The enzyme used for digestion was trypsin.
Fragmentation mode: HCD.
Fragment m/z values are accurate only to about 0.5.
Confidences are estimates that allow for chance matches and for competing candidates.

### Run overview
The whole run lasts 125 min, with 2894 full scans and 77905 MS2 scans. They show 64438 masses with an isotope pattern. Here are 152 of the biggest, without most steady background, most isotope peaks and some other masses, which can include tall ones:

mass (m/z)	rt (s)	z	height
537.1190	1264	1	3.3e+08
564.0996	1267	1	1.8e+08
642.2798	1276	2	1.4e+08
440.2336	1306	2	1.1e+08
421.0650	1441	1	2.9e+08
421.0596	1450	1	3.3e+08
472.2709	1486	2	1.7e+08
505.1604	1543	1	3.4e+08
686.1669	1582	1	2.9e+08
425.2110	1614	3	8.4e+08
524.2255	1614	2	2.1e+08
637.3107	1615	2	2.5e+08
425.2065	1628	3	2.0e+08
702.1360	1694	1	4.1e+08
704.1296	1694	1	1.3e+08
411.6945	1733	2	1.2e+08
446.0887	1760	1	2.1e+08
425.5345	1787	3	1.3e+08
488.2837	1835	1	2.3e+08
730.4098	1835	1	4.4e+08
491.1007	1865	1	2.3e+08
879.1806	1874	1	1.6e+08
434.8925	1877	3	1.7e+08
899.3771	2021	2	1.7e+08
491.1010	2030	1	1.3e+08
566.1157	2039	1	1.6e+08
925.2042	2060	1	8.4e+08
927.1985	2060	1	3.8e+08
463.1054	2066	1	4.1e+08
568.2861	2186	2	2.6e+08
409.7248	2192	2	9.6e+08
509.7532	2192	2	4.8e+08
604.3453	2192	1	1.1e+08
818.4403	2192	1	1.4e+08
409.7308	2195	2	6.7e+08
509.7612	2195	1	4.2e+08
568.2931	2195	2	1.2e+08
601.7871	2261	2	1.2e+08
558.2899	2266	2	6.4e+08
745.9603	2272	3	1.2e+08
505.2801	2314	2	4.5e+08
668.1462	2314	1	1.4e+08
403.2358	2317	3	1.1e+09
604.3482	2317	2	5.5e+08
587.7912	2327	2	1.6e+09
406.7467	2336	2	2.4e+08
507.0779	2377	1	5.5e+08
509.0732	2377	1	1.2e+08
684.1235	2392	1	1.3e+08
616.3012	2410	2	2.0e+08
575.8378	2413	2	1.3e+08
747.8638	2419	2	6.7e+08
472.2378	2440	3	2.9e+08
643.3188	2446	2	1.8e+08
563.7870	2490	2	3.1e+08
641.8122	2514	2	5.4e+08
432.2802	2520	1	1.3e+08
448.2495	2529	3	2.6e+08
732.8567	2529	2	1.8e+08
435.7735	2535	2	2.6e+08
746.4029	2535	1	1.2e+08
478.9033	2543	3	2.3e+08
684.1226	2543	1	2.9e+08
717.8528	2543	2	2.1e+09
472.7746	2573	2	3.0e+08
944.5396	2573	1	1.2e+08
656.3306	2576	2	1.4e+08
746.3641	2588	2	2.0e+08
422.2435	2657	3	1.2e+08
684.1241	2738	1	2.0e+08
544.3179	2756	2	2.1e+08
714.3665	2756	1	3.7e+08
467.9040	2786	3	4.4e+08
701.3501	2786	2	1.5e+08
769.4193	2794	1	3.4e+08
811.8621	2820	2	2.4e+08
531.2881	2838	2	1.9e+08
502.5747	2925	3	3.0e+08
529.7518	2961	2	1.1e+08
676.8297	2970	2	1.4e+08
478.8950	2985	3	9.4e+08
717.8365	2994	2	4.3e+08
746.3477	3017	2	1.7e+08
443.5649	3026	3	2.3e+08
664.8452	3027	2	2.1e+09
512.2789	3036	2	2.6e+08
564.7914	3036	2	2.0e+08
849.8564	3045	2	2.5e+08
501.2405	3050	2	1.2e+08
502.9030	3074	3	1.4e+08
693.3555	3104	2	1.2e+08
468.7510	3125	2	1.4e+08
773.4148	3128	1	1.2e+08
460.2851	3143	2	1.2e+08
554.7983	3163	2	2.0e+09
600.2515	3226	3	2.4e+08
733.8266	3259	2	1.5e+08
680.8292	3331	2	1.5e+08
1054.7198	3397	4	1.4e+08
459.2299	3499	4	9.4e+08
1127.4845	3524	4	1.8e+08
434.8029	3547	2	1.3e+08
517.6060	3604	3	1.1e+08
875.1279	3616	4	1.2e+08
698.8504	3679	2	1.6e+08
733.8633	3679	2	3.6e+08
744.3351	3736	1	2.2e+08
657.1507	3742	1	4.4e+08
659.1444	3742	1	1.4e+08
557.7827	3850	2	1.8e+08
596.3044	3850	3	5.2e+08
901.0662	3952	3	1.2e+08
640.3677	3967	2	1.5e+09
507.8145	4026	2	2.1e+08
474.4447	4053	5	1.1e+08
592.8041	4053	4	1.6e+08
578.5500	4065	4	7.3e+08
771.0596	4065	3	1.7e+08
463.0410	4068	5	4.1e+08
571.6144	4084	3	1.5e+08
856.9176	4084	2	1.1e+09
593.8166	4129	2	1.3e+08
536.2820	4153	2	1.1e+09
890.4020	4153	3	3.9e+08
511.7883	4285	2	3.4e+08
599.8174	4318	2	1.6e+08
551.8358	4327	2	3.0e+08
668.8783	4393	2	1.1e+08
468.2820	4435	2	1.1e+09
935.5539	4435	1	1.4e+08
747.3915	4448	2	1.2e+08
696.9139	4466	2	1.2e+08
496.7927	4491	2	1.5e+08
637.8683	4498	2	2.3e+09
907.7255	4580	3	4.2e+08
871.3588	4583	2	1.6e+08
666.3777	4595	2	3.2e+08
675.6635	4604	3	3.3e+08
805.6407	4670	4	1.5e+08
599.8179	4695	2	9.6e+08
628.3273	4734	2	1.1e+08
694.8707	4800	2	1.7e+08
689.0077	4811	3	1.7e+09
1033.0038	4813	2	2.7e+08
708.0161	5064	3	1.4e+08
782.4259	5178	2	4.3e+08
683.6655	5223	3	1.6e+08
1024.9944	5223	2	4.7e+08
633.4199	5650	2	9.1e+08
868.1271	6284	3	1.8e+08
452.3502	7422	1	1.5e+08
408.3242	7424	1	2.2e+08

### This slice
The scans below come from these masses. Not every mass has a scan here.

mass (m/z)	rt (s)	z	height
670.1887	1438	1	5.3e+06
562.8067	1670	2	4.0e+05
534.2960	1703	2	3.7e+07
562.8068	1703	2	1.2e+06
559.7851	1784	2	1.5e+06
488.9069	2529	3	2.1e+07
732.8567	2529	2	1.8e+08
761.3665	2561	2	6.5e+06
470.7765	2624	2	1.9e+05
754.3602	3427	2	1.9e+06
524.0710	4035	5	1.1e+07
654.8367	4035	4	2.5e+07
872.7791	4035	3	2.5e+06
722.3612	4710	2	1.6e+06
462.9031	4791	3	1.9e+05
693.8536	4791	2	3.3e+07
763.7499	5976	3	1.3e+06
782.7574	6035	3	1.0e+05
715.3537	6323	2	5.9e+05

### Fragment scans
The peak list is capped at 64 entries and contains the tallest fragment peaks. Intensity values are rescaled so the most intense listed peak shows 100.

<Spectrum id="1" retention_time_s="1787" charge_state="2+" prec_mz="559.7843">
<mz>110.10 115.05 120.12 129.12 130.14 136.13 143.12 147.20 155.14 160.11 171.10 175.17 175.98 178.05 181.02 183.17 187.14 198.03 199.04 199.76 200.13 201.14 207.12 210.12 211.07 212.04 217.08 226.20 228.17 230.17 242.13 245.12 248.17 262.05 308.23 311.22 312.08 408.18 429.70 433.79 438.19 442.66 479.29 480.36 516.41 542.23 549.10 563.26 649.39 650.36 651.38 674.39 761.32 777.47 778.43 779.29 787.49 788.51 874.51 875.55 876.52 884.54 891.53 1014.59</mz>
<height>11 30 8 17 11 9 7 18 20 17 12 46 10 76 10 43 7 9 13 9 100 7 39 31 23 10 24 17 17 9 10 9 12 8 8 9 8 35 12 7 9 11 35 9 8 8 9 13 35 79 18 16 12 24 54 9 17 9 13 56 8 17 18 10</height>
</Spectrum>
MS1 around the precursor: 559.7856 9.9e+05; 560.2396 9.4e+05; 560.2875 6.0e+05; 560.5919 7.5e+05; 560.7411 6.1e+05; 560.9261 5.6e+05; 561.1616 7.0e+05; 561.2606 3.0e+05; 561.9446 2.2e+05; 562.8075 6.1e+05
Peptide call: NLNGAGIAC[Carbamidomethyl]TK, probability 0.99
Peaks accounted for: y1-H2O = 129.12; y1 = 147.20; a2 = 200.13; b2-H2O = 210.12; b2 = 228.17; y2-H2O = 230.17; y2 = 248.17; y3 = 408.18; y4 = 479.29; y4+i = 480.36; y6 = 649.39; y8 = 777.47; y9-NH3 = 874.51; y9 = 891.53

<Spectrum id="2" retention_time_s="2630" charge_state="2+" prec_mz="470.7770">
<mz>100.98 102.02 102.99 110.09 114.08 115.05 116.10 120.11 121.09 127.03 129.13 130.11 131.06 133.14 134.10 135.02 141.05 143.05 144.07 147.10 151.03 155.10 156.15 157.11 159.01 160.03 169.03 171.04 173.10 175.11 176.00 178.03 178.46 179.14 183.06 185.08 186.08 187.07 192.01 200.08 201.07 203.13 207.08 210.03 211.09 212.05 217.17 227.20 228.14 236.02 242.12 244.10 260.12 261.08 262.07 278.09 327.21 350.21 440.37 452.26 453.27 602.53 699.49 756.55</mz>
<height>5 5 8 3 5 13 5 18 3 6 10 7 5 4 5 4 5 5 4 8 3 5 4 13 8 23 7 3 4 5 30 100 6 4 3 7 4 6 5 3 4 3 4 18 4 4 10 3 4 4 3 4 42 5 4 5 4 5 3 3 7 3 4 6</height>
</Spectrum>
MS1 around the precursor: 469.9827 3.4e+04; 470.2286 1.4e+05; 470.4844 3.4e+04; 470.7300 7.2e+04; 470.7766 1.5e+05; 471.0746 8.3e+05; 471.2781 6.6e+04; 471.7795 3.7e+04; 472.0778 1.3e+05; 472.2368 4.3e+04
Peptide call: SPGPASALLK, probability 0.90
Peaks accounted for: y1-H2O = 129.13; y1 = 147.10; a2 = 157.11; b2 = 185.08; y2 = 260.12; y6 = 602.53; y7 = 699.49; y8 = 756.55

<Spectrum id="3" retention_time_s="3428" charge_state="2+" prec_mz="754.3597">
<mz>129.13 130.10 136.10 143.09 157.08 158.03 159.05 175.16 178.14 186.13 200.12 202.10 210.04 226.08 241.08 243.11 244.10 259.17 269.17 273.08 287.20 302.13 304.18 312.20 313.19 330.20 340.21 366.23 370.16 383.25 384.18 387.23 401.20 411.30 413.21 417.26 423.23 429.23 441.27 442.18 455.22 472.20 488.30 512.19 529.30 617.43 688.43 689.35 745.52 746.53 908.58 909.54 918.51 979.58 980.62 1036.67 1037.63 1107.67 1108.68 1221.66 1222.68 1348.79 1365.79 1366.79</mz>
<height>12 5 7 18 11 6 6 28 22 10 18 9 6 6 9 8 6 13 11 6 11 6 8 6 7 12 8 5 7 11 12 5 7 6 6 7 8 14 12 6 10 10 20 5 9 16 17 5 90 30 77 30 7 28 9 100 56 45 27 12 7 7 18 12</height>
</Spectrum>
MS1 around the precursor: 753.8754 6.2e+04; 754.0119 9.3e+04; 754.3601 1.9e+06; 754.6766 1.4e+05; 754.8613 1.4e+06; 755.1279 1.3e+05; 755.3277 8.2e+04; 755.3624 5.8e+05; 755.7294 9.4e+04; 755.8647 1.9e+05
Peptide call: [Carbamyl]-VGSNAGAYGAEALER, probability 0.85
Peaks accounted for: Imm-Y = 136.10; b1 = 143.09; y1 = 175.16; b2 = 200.12; a3 = 259.17; b3-H2O = 269.17; b3 = 287.20; y2 = 304.18; b4-H2O = 383.25; b4-NH3 = 384.18; b4 = 401.20; y3 = 417.26; b5-NH3 = 455.22; b5 = 472.20; y4 = 488.30; b6-NH3 = 512.19; b6 = 529.30; y5 = 617.43; y6 = 688.43; y6+i = 689.35; y8 = 908.58; y8+i = 909.54; y9 = 979.58; y9+i = 980.62; y10 = 1036.67; y10+i = 1037.63; y11 = 1107.67; y11+i = 1108.68; y12 = 1221.66; y12+i = 1222.68; y14-NH3 = 1348.79; y14 = 1365.79; y14+i = 1366.79

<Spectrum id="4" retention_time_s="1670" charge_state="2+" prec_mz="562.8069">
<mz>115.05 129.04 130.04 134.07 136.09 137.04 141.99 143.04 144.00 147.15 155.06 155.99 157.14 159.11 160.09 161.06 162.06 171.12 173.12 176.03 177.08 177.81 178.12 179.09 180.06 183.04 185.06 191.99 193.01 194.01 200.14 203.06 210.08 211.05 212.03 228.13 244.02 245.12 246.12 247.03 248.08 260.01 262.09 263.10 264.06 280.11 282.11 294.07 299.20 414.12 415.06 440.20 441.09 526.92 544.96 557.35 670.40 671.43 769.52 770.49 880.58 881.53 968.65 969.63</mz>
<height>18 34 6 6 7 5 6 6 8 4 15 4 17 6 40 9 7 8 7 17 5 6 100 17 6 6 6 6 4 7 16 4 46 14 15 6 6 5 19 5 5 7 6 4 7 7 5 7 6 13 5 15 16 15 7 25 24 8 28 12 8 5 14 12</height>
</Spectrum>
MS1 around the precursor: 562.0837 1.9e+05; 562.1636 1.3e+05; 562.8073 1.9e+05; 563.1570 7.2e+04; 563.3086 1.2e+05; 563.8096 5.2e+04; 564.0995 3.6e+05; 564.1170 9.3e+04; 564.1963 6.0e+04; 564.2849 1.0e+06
Peptide call: GVAQVISH[Carbamidomethyl]EK, probability 0.50; GVAQVISHE[Carbamidomethyl]K, probability 0.20
Peaks accounted for, taking the likeliest candidate: a2 or y1-H2O = 129.04; y1 = 147.15; b2 = 157.14; a3 = 200.14; b3-H2O = 210.08; b3 = 228.13; y4 = 557.35; y5 = 670.40; y5+i = 671.43; y6 = 769.52; y6+i = 770.49; y7-NH3 = 880.58; y7-NH3+i = 881.53; y8 = 968.65

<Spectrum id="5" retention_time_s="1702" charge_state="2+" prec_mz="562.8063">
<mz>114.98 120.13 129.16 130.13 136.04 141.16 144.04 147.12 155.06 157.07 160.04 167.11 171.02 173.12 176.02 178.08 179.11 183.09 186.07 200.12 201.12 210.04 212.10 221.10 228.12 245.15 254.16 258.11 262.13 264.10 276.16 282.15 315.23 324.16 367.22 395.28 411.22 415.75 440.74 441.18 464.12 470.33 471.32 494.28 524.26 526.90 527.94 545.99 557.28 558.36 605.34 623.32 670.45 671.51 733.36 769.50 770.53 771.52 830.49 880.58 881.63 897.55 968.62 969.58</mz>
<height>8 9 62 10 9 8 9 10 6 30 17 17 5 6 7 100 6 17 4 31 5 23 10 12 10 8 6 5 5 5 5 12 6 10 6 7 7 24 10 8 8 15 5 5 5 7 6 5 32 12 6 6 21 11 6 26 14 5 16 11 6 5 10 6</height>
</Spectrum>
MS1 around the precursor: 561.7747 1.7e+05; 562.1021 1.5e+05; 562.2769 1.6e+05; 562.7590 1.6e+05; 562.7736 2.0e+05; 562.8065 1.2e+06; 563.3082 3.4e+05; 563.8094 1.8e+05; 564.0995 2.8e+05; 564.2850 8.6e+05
Peptide call: GVAQVISH[Carbamidomethyl]EK, probability 0.70
Peaks accounted for: a2 = 129.16; y1 = 147.12; b2 = 157.07; a3 = 200.12; b3-H2O = 210.04; b3 = 228.12; y2-H2O = 258.11; y2 = 276.16; y3 = 470.33; y3+i = 471.32; y4 = 557.28; y4+i = 558.36; y5 = 670.45; y5+i = 671.51; y6 = 769.50; y6+i = 770.53; y7-NH3 = 880.58; y7-NH3+i = 881.63; y7 = 897.55; y8 = 968.62; y8+i = 969.58

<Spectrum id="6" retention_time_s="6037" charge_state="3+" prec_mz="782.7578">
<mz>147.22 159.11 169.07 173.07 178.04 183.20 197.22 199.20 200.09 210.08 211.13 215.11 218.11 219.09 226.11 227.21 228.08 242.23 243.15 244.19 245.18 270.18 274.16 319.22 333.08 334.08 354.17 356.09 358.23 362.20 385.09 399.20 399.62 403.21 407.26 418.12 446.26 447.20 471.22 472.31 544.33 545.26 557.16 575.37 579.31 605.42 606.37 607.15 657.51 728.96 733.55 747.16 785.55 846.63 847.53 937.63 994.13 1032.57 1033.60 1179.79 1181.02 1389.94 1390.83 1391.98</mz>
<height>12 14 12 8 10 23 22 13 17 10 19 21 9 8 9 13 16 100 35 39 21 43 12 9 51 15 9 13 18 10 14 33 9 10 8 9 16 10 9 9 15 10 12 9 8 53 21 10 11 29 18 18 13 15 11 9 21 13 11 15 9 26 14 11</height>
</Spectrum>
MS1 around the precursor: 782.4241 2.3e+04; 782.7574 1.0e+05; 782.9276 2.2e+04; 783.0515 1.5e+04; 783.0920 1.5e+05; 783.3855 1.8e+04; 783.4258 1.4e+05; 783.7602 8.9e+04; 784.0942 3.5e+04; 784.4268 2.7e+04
Peptide call: [Carbamidomethyl]-VLELC[Carbamidomethyl]GDLPIFWLKPTYPK, probability 0.70
Peaks accounted for: y1 = 147.22; Imm-W = 159.11; y2-H2O = 226.11; y2-NH3 = 227.21; a2 = 242.23; y2 = 244.19; b2 = 270.18; b3 = 399.20; y3 = 407.26; b10-H2O^2 = 575.37; y5 = 605.42; y5+i = 606.37; y6 = 733.55; y7 = 846.63; y8 = 1032.57; y9 = 1179.79; y11 = 1389.94; y11+i = 1390.83

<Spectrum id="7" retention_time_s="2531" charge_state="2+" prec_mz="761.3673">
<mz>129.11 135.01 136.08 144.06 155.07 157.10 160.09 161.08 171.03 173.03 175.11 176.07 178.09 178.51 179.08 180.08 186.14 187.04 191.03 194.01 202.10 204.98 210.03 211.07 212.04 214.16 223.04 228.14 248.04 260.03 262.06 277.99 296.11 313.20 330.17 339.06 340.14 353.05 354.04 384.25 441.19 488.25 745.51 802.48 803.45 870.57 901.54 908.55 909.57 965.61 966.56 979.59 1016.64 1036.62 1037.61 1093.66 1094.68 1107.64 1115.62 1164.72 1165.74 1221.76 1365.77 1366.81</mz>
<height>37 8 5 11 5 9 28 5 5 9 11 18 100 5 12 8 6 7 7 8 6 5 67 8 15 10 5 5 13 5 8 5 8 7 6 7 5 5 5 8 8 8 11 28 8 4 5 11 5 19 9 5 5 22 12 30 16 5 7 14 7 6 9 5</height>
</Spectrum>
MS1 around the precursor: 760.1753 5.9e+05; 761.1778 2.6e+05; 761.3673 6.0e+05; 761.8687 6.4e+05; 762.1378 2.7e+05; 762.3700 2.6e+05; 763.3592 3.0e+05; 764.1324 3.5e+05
Against scan 3, this peptide measures about 14.02 Da heavier. The peaks in common include scan 3's y1 and y4. Shifted by that mass: that scan's b1 to 157.10 (b2 here).
Peptide call: VGSNAGAYGAE[Carbamidomethyl]ALER, probability 0.65; VGSNAGAYGAEALE[Carbamidomethyl]R, probability 0.05
Peaks accounted for, taking the likeliest candidate: a2 = 129.11; b2 = 157.10; y1 = 175.11; y4 = 488.25; y6 = 745.51; y7 = 802.48; y7+i = 803.45; y8 = 965.61; y8+i = 966.56; b11-H2O = 1016.64; y9 = 1036.62; y9+i = 1037.61; y10 = 1093.66; y10+i = 1094.68; y11 = 1164.72; y11+i = 1165.74; y13 = 1365.77; y13+i = 1366.81

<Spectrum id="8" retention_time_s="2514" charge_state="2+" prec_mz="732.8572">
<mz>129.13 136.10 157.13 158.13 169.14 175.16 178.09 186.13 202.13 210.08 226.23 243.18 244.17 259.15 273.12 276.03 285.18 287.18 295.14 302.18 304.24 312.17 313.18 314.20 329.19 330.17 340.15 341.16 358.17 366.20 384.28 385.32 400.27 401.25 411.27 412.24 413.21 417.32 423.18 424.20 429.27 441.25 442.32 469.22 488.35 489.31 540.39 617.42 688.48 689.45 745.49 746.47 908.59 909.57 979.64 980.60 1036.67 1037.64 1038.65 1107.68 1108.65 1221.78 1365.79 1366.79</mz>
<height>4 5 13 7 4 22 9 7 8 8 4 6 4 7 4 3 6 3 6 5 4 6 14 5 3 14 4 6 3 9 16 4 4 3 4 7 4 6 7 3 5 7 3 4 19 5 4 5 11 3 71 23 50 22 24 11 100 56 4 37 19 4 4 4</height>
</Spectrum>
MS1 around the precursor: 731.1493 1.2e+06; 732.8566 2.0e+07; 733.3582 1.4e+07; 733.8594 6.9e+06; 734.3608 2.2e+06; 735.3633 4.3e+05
Against scan 3, the neutral mass is about 43.00 Da lighter. Shared peaks include scan 3's y5, y6, y8, y9, y10, y11, y12 and y14. Moved by the same mass: that scan's b2 to 157.13, b4 to 358.17, b5 to 429.27.
Peptide call: VGSNAGAYGAEALER, probability 0.99
Peaks accounted for: a2 = 129.13; Imm-Y = 136.10; b2 = 157.13; y1 = 175.16; b3-H2O = 226.23; y2-NH3 = 287.18; y2 = 304.24; a4 = 330.17; b4-NH3 = 341.16; b4 = 358.17; y3-NH3 = 400.27; b5-H2O = 411.27; b5-NH3 = 412.24; y3 = 417.32; b5 = 429.27; b6-NH3 = 469.22; y4 = 488.35; y4+i = 489.31; b7-NH3 = 540.39; y5 = 617.42; y6 = 688.48; y6+i = 689.45; y7 = 745.49; y7+i = 746.47; y8 = 908.59; y8+i = 909.57; y9 = 979.64; y9+i = 980.60; y10 = 1036.67; y10+i = 1037.64; y11 = 1107.68; y11+i = 1108.65; y12 = 1221.78; y14 = 1365.79

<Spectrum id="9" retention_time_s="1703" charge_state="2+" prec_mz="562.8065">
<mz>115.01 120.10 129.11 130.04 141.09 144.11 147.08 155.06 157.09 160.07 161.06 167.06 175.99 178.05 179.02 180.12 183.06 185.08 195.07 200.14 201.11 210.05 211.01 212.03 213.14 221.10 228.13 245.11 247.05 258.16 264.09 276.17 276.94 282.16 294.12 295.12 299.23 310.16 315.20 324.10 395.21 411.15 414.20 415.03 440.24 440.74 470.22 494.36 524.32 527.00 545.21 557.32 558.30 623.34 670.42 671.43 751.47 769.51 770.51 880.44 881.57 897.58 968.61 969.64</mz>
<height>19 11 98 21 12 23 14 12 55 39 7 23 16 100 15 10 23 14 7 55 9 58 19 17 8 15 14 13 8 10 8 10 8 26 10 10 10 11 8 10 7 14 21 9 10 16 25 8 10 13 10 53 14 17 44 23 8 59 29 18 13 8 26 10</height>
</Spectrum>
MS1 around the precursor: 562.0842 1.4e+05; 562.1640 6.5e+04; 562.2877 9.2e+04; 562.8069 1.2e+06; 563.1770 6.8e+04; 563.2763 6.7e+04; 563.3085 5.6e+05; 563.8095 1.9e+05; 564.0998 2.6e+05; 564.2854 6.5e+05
Peptide call: GVAQVISH[Carbamidomethyl]EK, probability 0.70
Peaks accounted for: a2 = 129.11; y1 = 147.08; b2 = 157.09; a3 = 200.14; b3 = 228.13; y2-H2O = 258.16; y2 = 276.17; y3 = 470.22; y4 = 557.32; y4+i = 558.30; y5 = 670.42; y5+i = 671.43; y6-H2O = 751.47; y6 = 769.51; y6+i = 770.51; y7 = 897.58; y8 = 968.61; y8+i = 969.64

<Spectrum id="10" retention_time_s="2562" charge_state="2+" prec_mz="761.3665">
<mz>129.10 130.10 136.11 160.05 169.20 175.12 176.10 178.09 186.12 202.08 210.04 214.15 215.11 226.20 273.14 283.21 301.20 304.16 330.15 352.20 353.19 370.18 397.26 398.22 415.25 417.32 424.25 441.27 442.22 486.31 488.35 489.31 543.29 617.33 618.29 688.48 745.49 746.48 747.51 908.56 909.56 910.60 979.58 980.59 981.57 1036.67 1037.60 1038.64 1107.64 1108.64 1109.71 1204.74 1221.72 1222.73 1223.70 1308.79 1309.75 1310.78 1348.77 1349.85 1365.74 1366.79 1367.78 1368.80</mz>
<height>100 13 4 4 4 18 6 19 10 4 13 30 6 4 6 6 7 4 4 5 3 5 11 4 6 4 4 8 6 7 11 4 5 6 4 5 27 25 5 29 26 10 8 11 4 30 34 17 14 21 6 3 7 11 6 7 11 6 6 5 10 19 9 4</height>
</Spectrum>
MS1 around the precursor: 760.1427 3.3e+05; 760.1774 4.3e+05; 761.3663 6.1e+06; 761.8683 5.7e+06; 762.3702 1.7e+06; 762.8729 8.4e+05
Relative to scan 8, the neutral mass is about 57.02 Da heavier. Recurring here: that scan's y6, y7, y8, y9, y10, y11, y12 and y14. Shifted by that mass: that scan's b2 to 214.15, b4 to 415.25, b5 to 486.31.
Peptide call: [Carbamidomethyl]-VGSNAGAYGAEALER, probability 0.85
Peaks accounted for: a1 = 129.10; Imm-Y = 136.11; y1 = 175.12; a2 = 186.12; b2 = 214.15; a3 = 273.14; b3-H2O = 283.21; b3 = 301.20; y2 = 304.16; b4-H2O = 397.26; b4 = 415.25; y3 = 417.32; b5 = 486.31; y4 = 488.35; y4+i = 489.31; b6 = 543.29; y5 = 617.33; y6 = 688.48; y7 = 745.49; y8 = 908.56; y9 = 979.58; y10 = 1036.67; y11 = 1107.64; y12-NH3 = 1204.74; y12 = 1221.72; y13 = 1308.79; y14-NH3 = 1348.77; y14-NH3+i = 1349.85; y14 = 1365.74

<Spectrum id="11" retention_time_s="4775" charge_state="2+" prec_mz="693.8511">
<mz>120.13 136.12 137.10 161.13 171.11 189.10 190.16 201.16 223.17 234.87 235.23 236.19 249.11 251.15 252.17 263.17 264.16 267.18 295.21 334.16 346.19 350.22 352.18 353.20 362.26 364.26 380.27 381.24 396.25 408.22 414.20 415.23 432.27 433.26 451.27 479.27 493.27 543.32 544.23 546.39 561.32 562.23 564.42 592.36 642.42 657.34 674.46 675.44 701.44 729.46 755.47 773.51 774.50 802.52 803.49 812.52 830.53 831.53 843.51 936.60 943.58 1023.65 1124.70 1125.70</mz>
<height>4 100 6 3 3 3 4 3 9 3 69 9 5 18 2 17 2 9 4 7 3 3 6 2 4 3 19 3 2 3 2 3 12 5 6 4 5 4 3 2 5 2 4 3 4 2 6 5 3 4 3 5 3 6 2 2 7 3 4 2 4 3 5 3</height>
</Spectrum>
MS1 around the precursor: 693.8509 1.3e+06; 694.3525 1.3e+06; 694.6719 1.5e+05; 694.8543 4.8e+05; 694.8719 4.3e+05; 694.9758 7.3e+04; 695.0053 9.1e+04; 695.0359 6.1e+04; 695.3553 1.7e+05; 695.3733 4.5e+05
Peptide call: YVTSYVLEHLY, probability 0.99
Peaks accounted for: a2 = 235.23; b2 = 263.17; y2 = 295.21; b3-H2O = 346.19; b3 = 364.26; y3 = 432.27; b4 = 451.27; y4-H2O = 543.32; y4 = 561.32; y4+i = 562.23; y5 = 674.46; y6-H2O = 755.47; y6 = 773.51; y6+i = 774.50; y7 = 936.60; y8 = 1023.65; y9 = 1124.70; y9+i = 1125.70

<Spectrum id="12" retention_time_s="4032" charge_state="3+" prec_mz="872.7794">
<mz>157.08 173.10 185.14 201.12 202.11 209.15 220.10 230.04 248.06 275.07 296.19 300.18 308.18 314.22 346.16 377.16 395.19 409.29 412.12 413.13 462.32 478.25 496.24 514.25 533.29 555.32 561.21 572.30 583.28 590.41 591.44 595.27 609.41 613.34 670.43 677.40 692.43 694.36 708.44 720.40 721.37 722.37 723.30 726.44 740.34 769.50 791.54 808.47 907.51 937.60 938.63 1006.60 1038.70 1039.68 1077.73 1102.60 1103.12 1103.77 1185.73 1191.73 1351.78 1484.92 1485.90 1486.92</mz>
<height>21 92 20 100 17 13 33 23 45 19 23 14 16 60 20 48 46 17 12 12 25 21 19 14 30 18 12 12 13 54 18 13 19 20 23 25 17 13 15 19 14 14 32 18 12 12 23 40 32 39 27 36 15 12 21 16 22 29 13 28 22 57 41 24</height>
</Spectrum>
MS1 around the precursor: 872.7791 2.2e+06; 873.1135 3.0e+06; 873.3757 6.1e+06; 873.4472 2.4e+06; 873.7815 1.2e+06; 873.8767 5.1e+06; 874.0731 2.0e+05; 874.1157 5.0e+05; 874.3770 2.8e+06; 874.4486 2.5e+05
Peptide call: SLLVTLAC[Carbamidomethyl]HHPSDFTPAVHASLDK, probability 0.99
Peaks accounted for: a2 = 173.10; b2 = 201.12; b3-H2O = 296.19; b3 = 314.22; y4 = 462.32; b13^3 = 478.25; b5 = 514.25; y5 = 533.29; b6-H2O = 609.41; y6 = 670.43; y13^2 = 694.36; y7 = 769.50; y9 = 937.60; y9+i = 938.63; y10 = 1038.70; y10+i = 1039.68; y20^2 = 1102.60; y11 = 1185.73; y14 = 1484.92; y14+i = 1485.90

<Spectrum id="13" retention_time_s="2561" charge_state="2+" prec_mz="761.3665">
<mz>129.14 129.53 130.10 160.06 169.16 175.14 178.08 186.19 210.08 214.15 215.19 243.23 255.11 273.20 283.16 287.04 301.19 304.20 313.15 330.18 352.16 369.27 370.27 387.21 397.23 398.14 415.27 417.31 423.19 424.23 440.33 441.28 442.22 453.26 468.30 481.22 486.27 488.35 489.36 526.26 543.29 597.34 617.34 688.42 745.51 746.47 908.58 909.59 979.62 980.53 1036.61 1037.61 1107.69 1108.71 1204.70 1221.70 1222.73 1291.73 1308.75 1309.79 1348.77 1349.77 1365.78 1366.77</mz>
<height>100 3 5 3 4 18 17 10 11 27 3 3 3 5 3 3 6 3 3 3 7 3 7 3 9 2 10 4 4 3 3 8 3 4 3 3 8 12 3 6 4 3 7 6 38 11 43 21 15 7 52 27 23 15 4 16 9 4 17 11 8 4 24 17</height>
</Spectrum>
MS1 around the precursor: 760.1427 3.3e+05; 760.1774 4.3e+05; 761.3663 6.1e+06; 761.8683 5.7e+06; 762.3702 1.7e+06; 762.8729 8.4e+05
Same precursor as scan 10 and at about the same time. The peaks in common include that scan's y7, y8, y9, y10, y11, y12, y13 and y14.
Peptide call: [Carbamidomethyl]-VGSNAGAYGAEALER, probability 0.70
Peaks accounted for: a1 = 129.14; y1 = 175.14; a2 = 186.19; b2 = 214.15; a3 = 273.20; b3-H2O = 283.16; b3 = 301.19; y2 = 304.20; a4 = 387.21; b4-H2O = 397.23; b4-H2O+i = 398.14; b4 = 415.27; y3 = 417.31; b5-H2O = 468.30; b5 = 486.27; y4 = 488.35; y4+i = 489.36; b6-NH3 = 526.26; b6 = 543.29; b7-NH3 = 597.34; y5 = 617.34; y6 = 688.42; y7 = 745.51; y7+i = 746.47; y8 = 908.58; y8+i = 909.59; y9 = 979.62; y9+i = 980.53; y10 = 1036.61; y10+i = 1037.61; y11 = 1107.69; y11+i = 1108.71; y12-NH3 = 1204.70; y12 = 1221.70; y12+i = 1222.73; y13-NH3 = 1291.73; y13 = 1308.75; y13+i = 1309.79; y14-NH3 = 1348.77; y14-NH3+i = 1349.77; y14 = 1365.78; y14+i = 1366.77

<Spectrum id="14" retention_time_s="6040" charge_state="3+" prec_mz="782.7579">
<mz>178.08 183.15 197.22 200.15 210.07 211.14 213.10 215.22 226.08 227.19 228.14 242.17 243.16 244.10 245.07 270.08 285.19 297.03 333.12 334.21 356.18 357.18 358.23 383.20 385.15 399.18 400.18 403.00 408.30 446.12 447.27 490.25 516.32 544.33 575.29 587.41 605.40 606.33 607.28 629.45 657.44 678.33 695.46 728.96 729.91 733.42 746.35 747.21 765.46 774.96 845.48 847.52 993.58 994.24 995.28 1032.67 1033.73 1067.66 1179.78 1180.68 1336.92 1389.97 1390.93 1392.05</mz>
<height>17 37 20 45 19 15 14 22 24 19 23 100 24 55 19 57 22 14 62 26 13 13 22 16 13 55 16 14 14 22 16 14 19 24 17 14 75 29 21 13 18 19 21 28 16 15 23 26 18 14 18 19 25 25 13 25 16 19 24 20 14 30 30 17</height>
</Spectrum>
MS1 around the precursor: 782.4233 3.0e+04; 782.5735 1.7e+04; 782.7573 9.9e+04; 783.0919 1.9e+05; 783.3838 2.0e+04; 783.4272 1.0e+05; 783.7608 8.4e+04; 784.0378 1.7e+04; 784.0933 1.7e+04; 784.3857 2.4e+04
Peptide call: [Carbamidomethyl]-VLELC[Carbamidomethyl]GDLPIFWLKPTYPK, probability 0.75; VLE[Carbamidomethyl]LC[Carbamidomethyl]GDLPIFWLKPTYPK, probability 0.10
Peaks accounted for, taking the likeliest candidate: b3^2 = 200.15; y2-H2O = 226.08; a2 = 242.17; y2 = 244.10; b2 = 270.08; b3 = 399.18; b3+i = 400.18; y4-H2O = 490.25; b10-H2O^2 = 575.29; y5-H2O = 587.41; y5 = 605.40; y5+i = 606.33; y11^2 = 695.46; y6 = 733.42; y8 = 1032.67; y8+i = 1033.73; y9 = 1179.78; y9+i = 1180.68; y11 = 1389.97; y11+i = 1390.93

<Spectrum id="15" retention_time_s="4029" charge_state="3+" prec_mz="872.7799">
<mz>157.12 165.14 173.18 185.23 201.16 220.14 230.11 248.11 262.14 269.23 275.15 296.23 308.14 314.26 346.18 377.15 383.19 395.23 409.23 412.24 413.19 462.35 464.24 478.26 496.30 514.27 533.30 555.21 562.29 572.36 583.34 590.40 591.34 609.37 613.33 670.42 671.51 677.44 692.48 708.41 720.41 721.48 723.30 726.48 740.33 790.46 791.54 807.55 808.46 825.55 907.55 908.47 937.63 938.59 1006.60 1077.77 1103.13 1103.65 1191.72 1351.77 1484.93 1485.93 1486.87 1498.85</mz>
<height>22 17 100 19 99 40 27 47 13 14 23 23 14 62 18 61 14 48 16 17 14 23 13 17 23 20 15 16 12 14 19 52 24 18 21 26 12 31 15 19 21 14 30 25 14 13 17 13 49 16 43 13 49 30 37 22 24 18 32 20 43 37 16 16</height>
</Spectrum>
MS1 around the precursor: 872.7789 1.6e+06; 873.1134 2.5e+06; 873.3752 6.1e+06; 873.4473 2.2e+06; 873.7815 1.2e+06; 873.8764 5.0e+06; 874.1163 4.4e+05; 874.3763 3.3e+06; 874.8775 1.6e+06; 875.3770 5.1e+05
The same precursor as scan 12 and at about the same time. Shared peaks include scan 12's b3, b5, b13^3, y4, y5, y6, y9 and y14.
Peptide call: SLLVTLAC[Carbamidomethyl]HHPSDFTPAVHASLDK, probability 0.90
Peaks accounted for: a2 = 173.18; b2 = 201.16; y2 = 262.14; b3-H2O = 296.23; b3 = 314.26; y4 = 462.35; b13^3 = 478.26; b5 = 514.27; y5 = 533.30; y6 = 670.42; y6+i = 671.51; y9 = 937.63; y9+i = 938.59; y14 = 1484.93; y14+i = 1485.93

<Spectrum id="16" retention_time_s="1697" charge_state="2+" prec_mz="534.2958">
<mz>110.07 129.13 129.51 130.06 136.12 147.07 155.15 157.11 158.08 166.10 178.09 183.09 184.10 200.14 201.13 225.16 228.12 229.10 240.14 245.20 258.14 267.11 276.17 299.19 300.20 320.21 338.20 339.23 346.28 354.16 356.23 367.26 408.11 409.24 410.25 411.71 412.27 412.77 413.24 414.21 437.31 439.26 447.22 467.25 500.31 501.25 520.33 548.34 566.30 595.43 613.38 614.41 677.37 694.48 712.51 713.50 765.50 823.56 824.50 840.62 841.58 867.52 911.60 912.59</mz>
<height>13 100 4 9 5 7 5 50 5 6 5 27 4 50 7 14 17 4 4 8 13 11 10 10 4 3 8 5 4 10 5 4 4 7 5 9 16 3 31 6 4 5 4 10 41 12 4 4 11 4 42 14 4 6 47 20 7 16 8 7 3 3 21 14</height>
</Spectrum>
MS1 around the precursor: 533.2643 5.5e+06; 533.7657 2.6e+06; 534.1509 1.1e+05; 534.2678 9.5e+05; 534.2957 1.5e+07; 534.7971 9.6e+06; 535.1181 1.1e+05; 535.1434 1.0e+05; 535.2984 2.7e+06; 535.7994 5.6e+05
Peptide call: GVAQVISHEK, probability 0.99
Peaks accounted for: Imm-H = 110.07; a2 = 129.13; y1 = 147.07; b2 = 157.11; a3 = 200.14; b3 = 228.12; y2-H2O = 258.14; y2 = 276.17; b4-H2O = 338.20; b4 = 356.23; y7-H2O^2 = 411.71; y3 = 413.24; y3+i = 414.21; b5-H2O = 437.31; y4 = 500.31; y4+i = 501.25; y5-H2O = 595.43; y5 = 613.38; y5+i = 614.41; y6-H2O = 694.48; y6 = 712.51; y6+i = 713.50; y7-NH3 = 823.56; y7-NH3+i = 824.50; y7 = 840.62; y7+i = 841.58; y8 = 911.60; y8+i = 912.59

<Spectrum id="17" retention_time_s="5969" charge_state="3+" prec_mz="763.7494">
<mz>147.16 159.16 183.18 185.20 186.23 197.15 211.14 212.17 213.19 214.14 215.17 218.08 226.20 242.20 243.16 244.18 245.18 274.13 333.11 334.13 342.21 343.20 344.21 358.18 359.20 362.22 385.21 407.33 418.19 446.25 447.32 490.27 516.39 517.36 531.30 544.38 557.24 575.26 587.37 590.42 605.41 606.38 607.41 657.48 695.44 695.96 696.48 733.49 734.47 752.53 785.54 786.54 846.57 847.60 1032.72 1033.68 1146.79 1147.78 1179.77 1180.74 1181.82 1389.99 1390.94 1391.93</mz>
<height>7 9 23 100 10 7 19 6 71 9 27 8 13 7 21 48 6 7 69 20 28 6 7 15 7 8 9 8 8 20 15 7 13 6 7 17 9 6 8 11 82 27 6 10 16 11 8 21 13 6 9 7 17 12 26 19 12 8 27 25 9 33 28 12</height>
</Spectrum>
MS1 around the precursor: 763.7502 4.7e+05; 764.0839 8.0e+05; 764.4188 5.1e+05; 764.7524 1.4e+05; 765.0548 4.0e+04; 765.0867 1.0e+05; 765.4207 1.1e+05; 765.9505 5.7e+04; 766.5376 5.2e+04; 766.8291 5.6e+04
Peptide call: VLELC[Carbamidomethyl]GDLPIFWLKPTYPK, probability 0.99
Peaks accounted for: y1 = 147.16; Imm-W = 159.16; a2 = 185.20; b2 = 213.19; y2-H2O = 226.20; y2 = 244.18; b3 = 342.21; y3 = 407.33; y9^2 = 590.42; y5 = 605.41; y5+i = 606.38; y11^2 = 695.44; y6 = 733.49; y6+i = 734.47; y7 = 846.57; y7+i = 847.60; y8 = 1032.72; y8+i = 1033.68; y9 = 1179.77; y9+i = 1180.74; y11 = 1389.99; y11+i = 1390.94

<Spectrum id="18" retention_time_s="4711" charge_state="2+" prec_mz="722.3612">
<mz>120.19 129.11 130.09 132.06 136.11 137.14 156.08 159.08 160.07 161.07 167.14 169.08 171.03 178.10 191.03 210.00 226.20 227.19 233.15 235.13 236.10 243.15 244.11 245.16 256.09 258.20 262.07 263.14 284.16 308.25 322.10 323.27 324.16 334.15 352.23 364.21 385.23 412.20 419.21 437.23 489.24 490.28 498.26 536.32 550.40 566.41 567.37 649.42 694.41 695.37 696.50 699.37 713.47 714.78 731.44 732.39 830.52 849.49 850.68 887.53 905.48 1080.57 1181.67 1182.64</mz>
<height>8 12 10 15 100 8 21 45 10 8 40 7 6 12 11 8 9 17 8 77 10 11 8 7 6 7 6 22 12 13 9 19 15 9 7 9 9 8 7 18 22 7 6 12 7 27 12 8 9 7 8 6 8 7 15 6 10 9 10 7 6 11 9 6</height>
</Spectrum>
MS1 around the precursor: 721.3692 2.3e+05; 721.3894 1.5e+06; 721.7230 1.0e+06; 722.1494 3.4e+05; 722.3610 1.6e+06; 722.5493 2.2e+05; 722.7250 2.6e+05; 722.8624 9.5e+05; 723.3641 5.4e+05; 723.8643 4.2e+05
Peptide call: YVTSYVLEH[Carbamidomethyl]LY, probability 0.45
Peaks accounted for: a2 = 235.13; b2 = 263.14; b3 = 364.21; y3 = 489.24; y3+i = 490.28; y5 = 731.44; y5+i = 732.39; y6 = 830.52; y8 = 1080.57; y9 = 1181.67; y9+i = 1182.64

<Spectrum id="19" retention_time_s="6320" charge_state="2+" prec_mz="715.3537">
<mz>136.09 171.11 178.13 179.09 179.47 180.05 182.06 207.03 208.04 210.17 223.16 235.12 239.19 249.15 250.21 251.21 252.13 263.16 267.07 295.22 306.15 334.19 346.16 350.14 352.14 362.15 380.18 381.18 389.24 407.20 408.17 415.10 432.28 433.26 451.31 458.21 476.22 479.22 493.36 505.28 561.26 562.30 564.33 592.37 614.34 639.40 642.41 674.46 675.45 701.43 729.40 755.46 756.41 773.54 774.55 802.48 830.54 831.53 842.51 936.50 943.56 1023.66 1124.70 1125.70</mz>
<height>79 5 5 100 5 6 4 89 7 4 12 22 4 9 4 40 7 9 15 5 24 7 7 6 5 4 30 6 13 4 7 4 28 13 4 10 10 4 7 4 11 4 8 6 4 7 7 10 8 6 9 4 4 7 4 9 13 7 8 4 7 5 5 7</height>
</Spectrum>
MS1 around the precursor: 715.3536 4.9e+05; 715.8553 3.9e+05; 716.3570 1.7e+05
Against scan 11, this peptide measures about 43.01 Da heavier. Recurring here: scan 11's y2, y3, y4, y5, y6, y7, y8 and y9. Shifted by that mass: scan 11's b2 to 306.15, b3 to 407.20.
Peptide call: [Carbamyl]-YVTSYVLEHLY, probability 0.90
Peaks accounted for: Imm-Y = 136.09; a1 = 179.09; y1 = 182.06; b1 = 207.03; y2 = 295.22; b2 = 306.15; b3-H2O = 389.24; b3 = 407.20; y3 = 432.28; b4-H2O = 476.22; y4 = 561.26; y4+i = 562.30; b5-H2O = 639.40; y5 = 674.46; y6-H2O = 755.46; y6 = 773.54; y6+i = 774.55; y7 = 936.50; y8 = 1023.66; y9 = 1124.70

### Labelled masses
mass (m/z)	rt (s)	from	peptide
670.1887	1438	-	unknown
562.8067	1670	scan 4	GVAQVISH[Carbamidomethyl]EK (uncertain)
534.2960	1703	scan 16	GVAQVISHEK
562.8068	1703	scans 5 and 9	GVAQVISH[Carbamidomethyl]EK (uncertain)
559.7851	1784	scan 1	NLNGAGIAC[Carbamidomethyl]TK
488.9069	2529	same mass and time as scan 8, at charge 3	VGSNAGAYGAEALER
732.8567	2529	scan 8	VGSNAGAYGAEALER
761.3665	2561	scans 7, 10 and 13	[Carbamidomethyl]-VGSNAGAYGAEALER
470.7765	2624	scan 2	SPGPASALLK
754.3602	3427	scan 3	[Carbamyl]-VGSNAGAYGAEALER
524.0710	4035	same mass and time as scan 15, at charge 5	SLLVTLAC[Carbamidomethyl]HHPSDFTPAVHASLDK
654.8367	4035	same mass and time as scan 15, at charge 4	SLLVTLAC[Carbamidomethyl]HHPSDFTPAVHASLDK
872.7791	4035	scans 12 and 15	SLLVTLAC[Carbamidomethyl]HHPSDFTPAVHASLDK
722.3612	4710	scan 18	YVTSYVLEH[Carbamidomethyl]LY (only a guess)
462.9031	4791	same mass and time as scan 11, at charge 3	YVTSYVLEHLY
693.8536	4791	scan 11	YVTSYVLEHLY
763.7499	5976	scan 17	VLELC[Carbamidomethyl]GDLPIFWLKPTYPK
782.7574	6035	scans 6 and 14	[Carbamidomethyl]-VLELC[Carbamidomethyl]GDLPIFWLKPTYPK (site uncertain)
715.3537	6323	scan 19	[Carbamyl]-YVTSYVLEHLY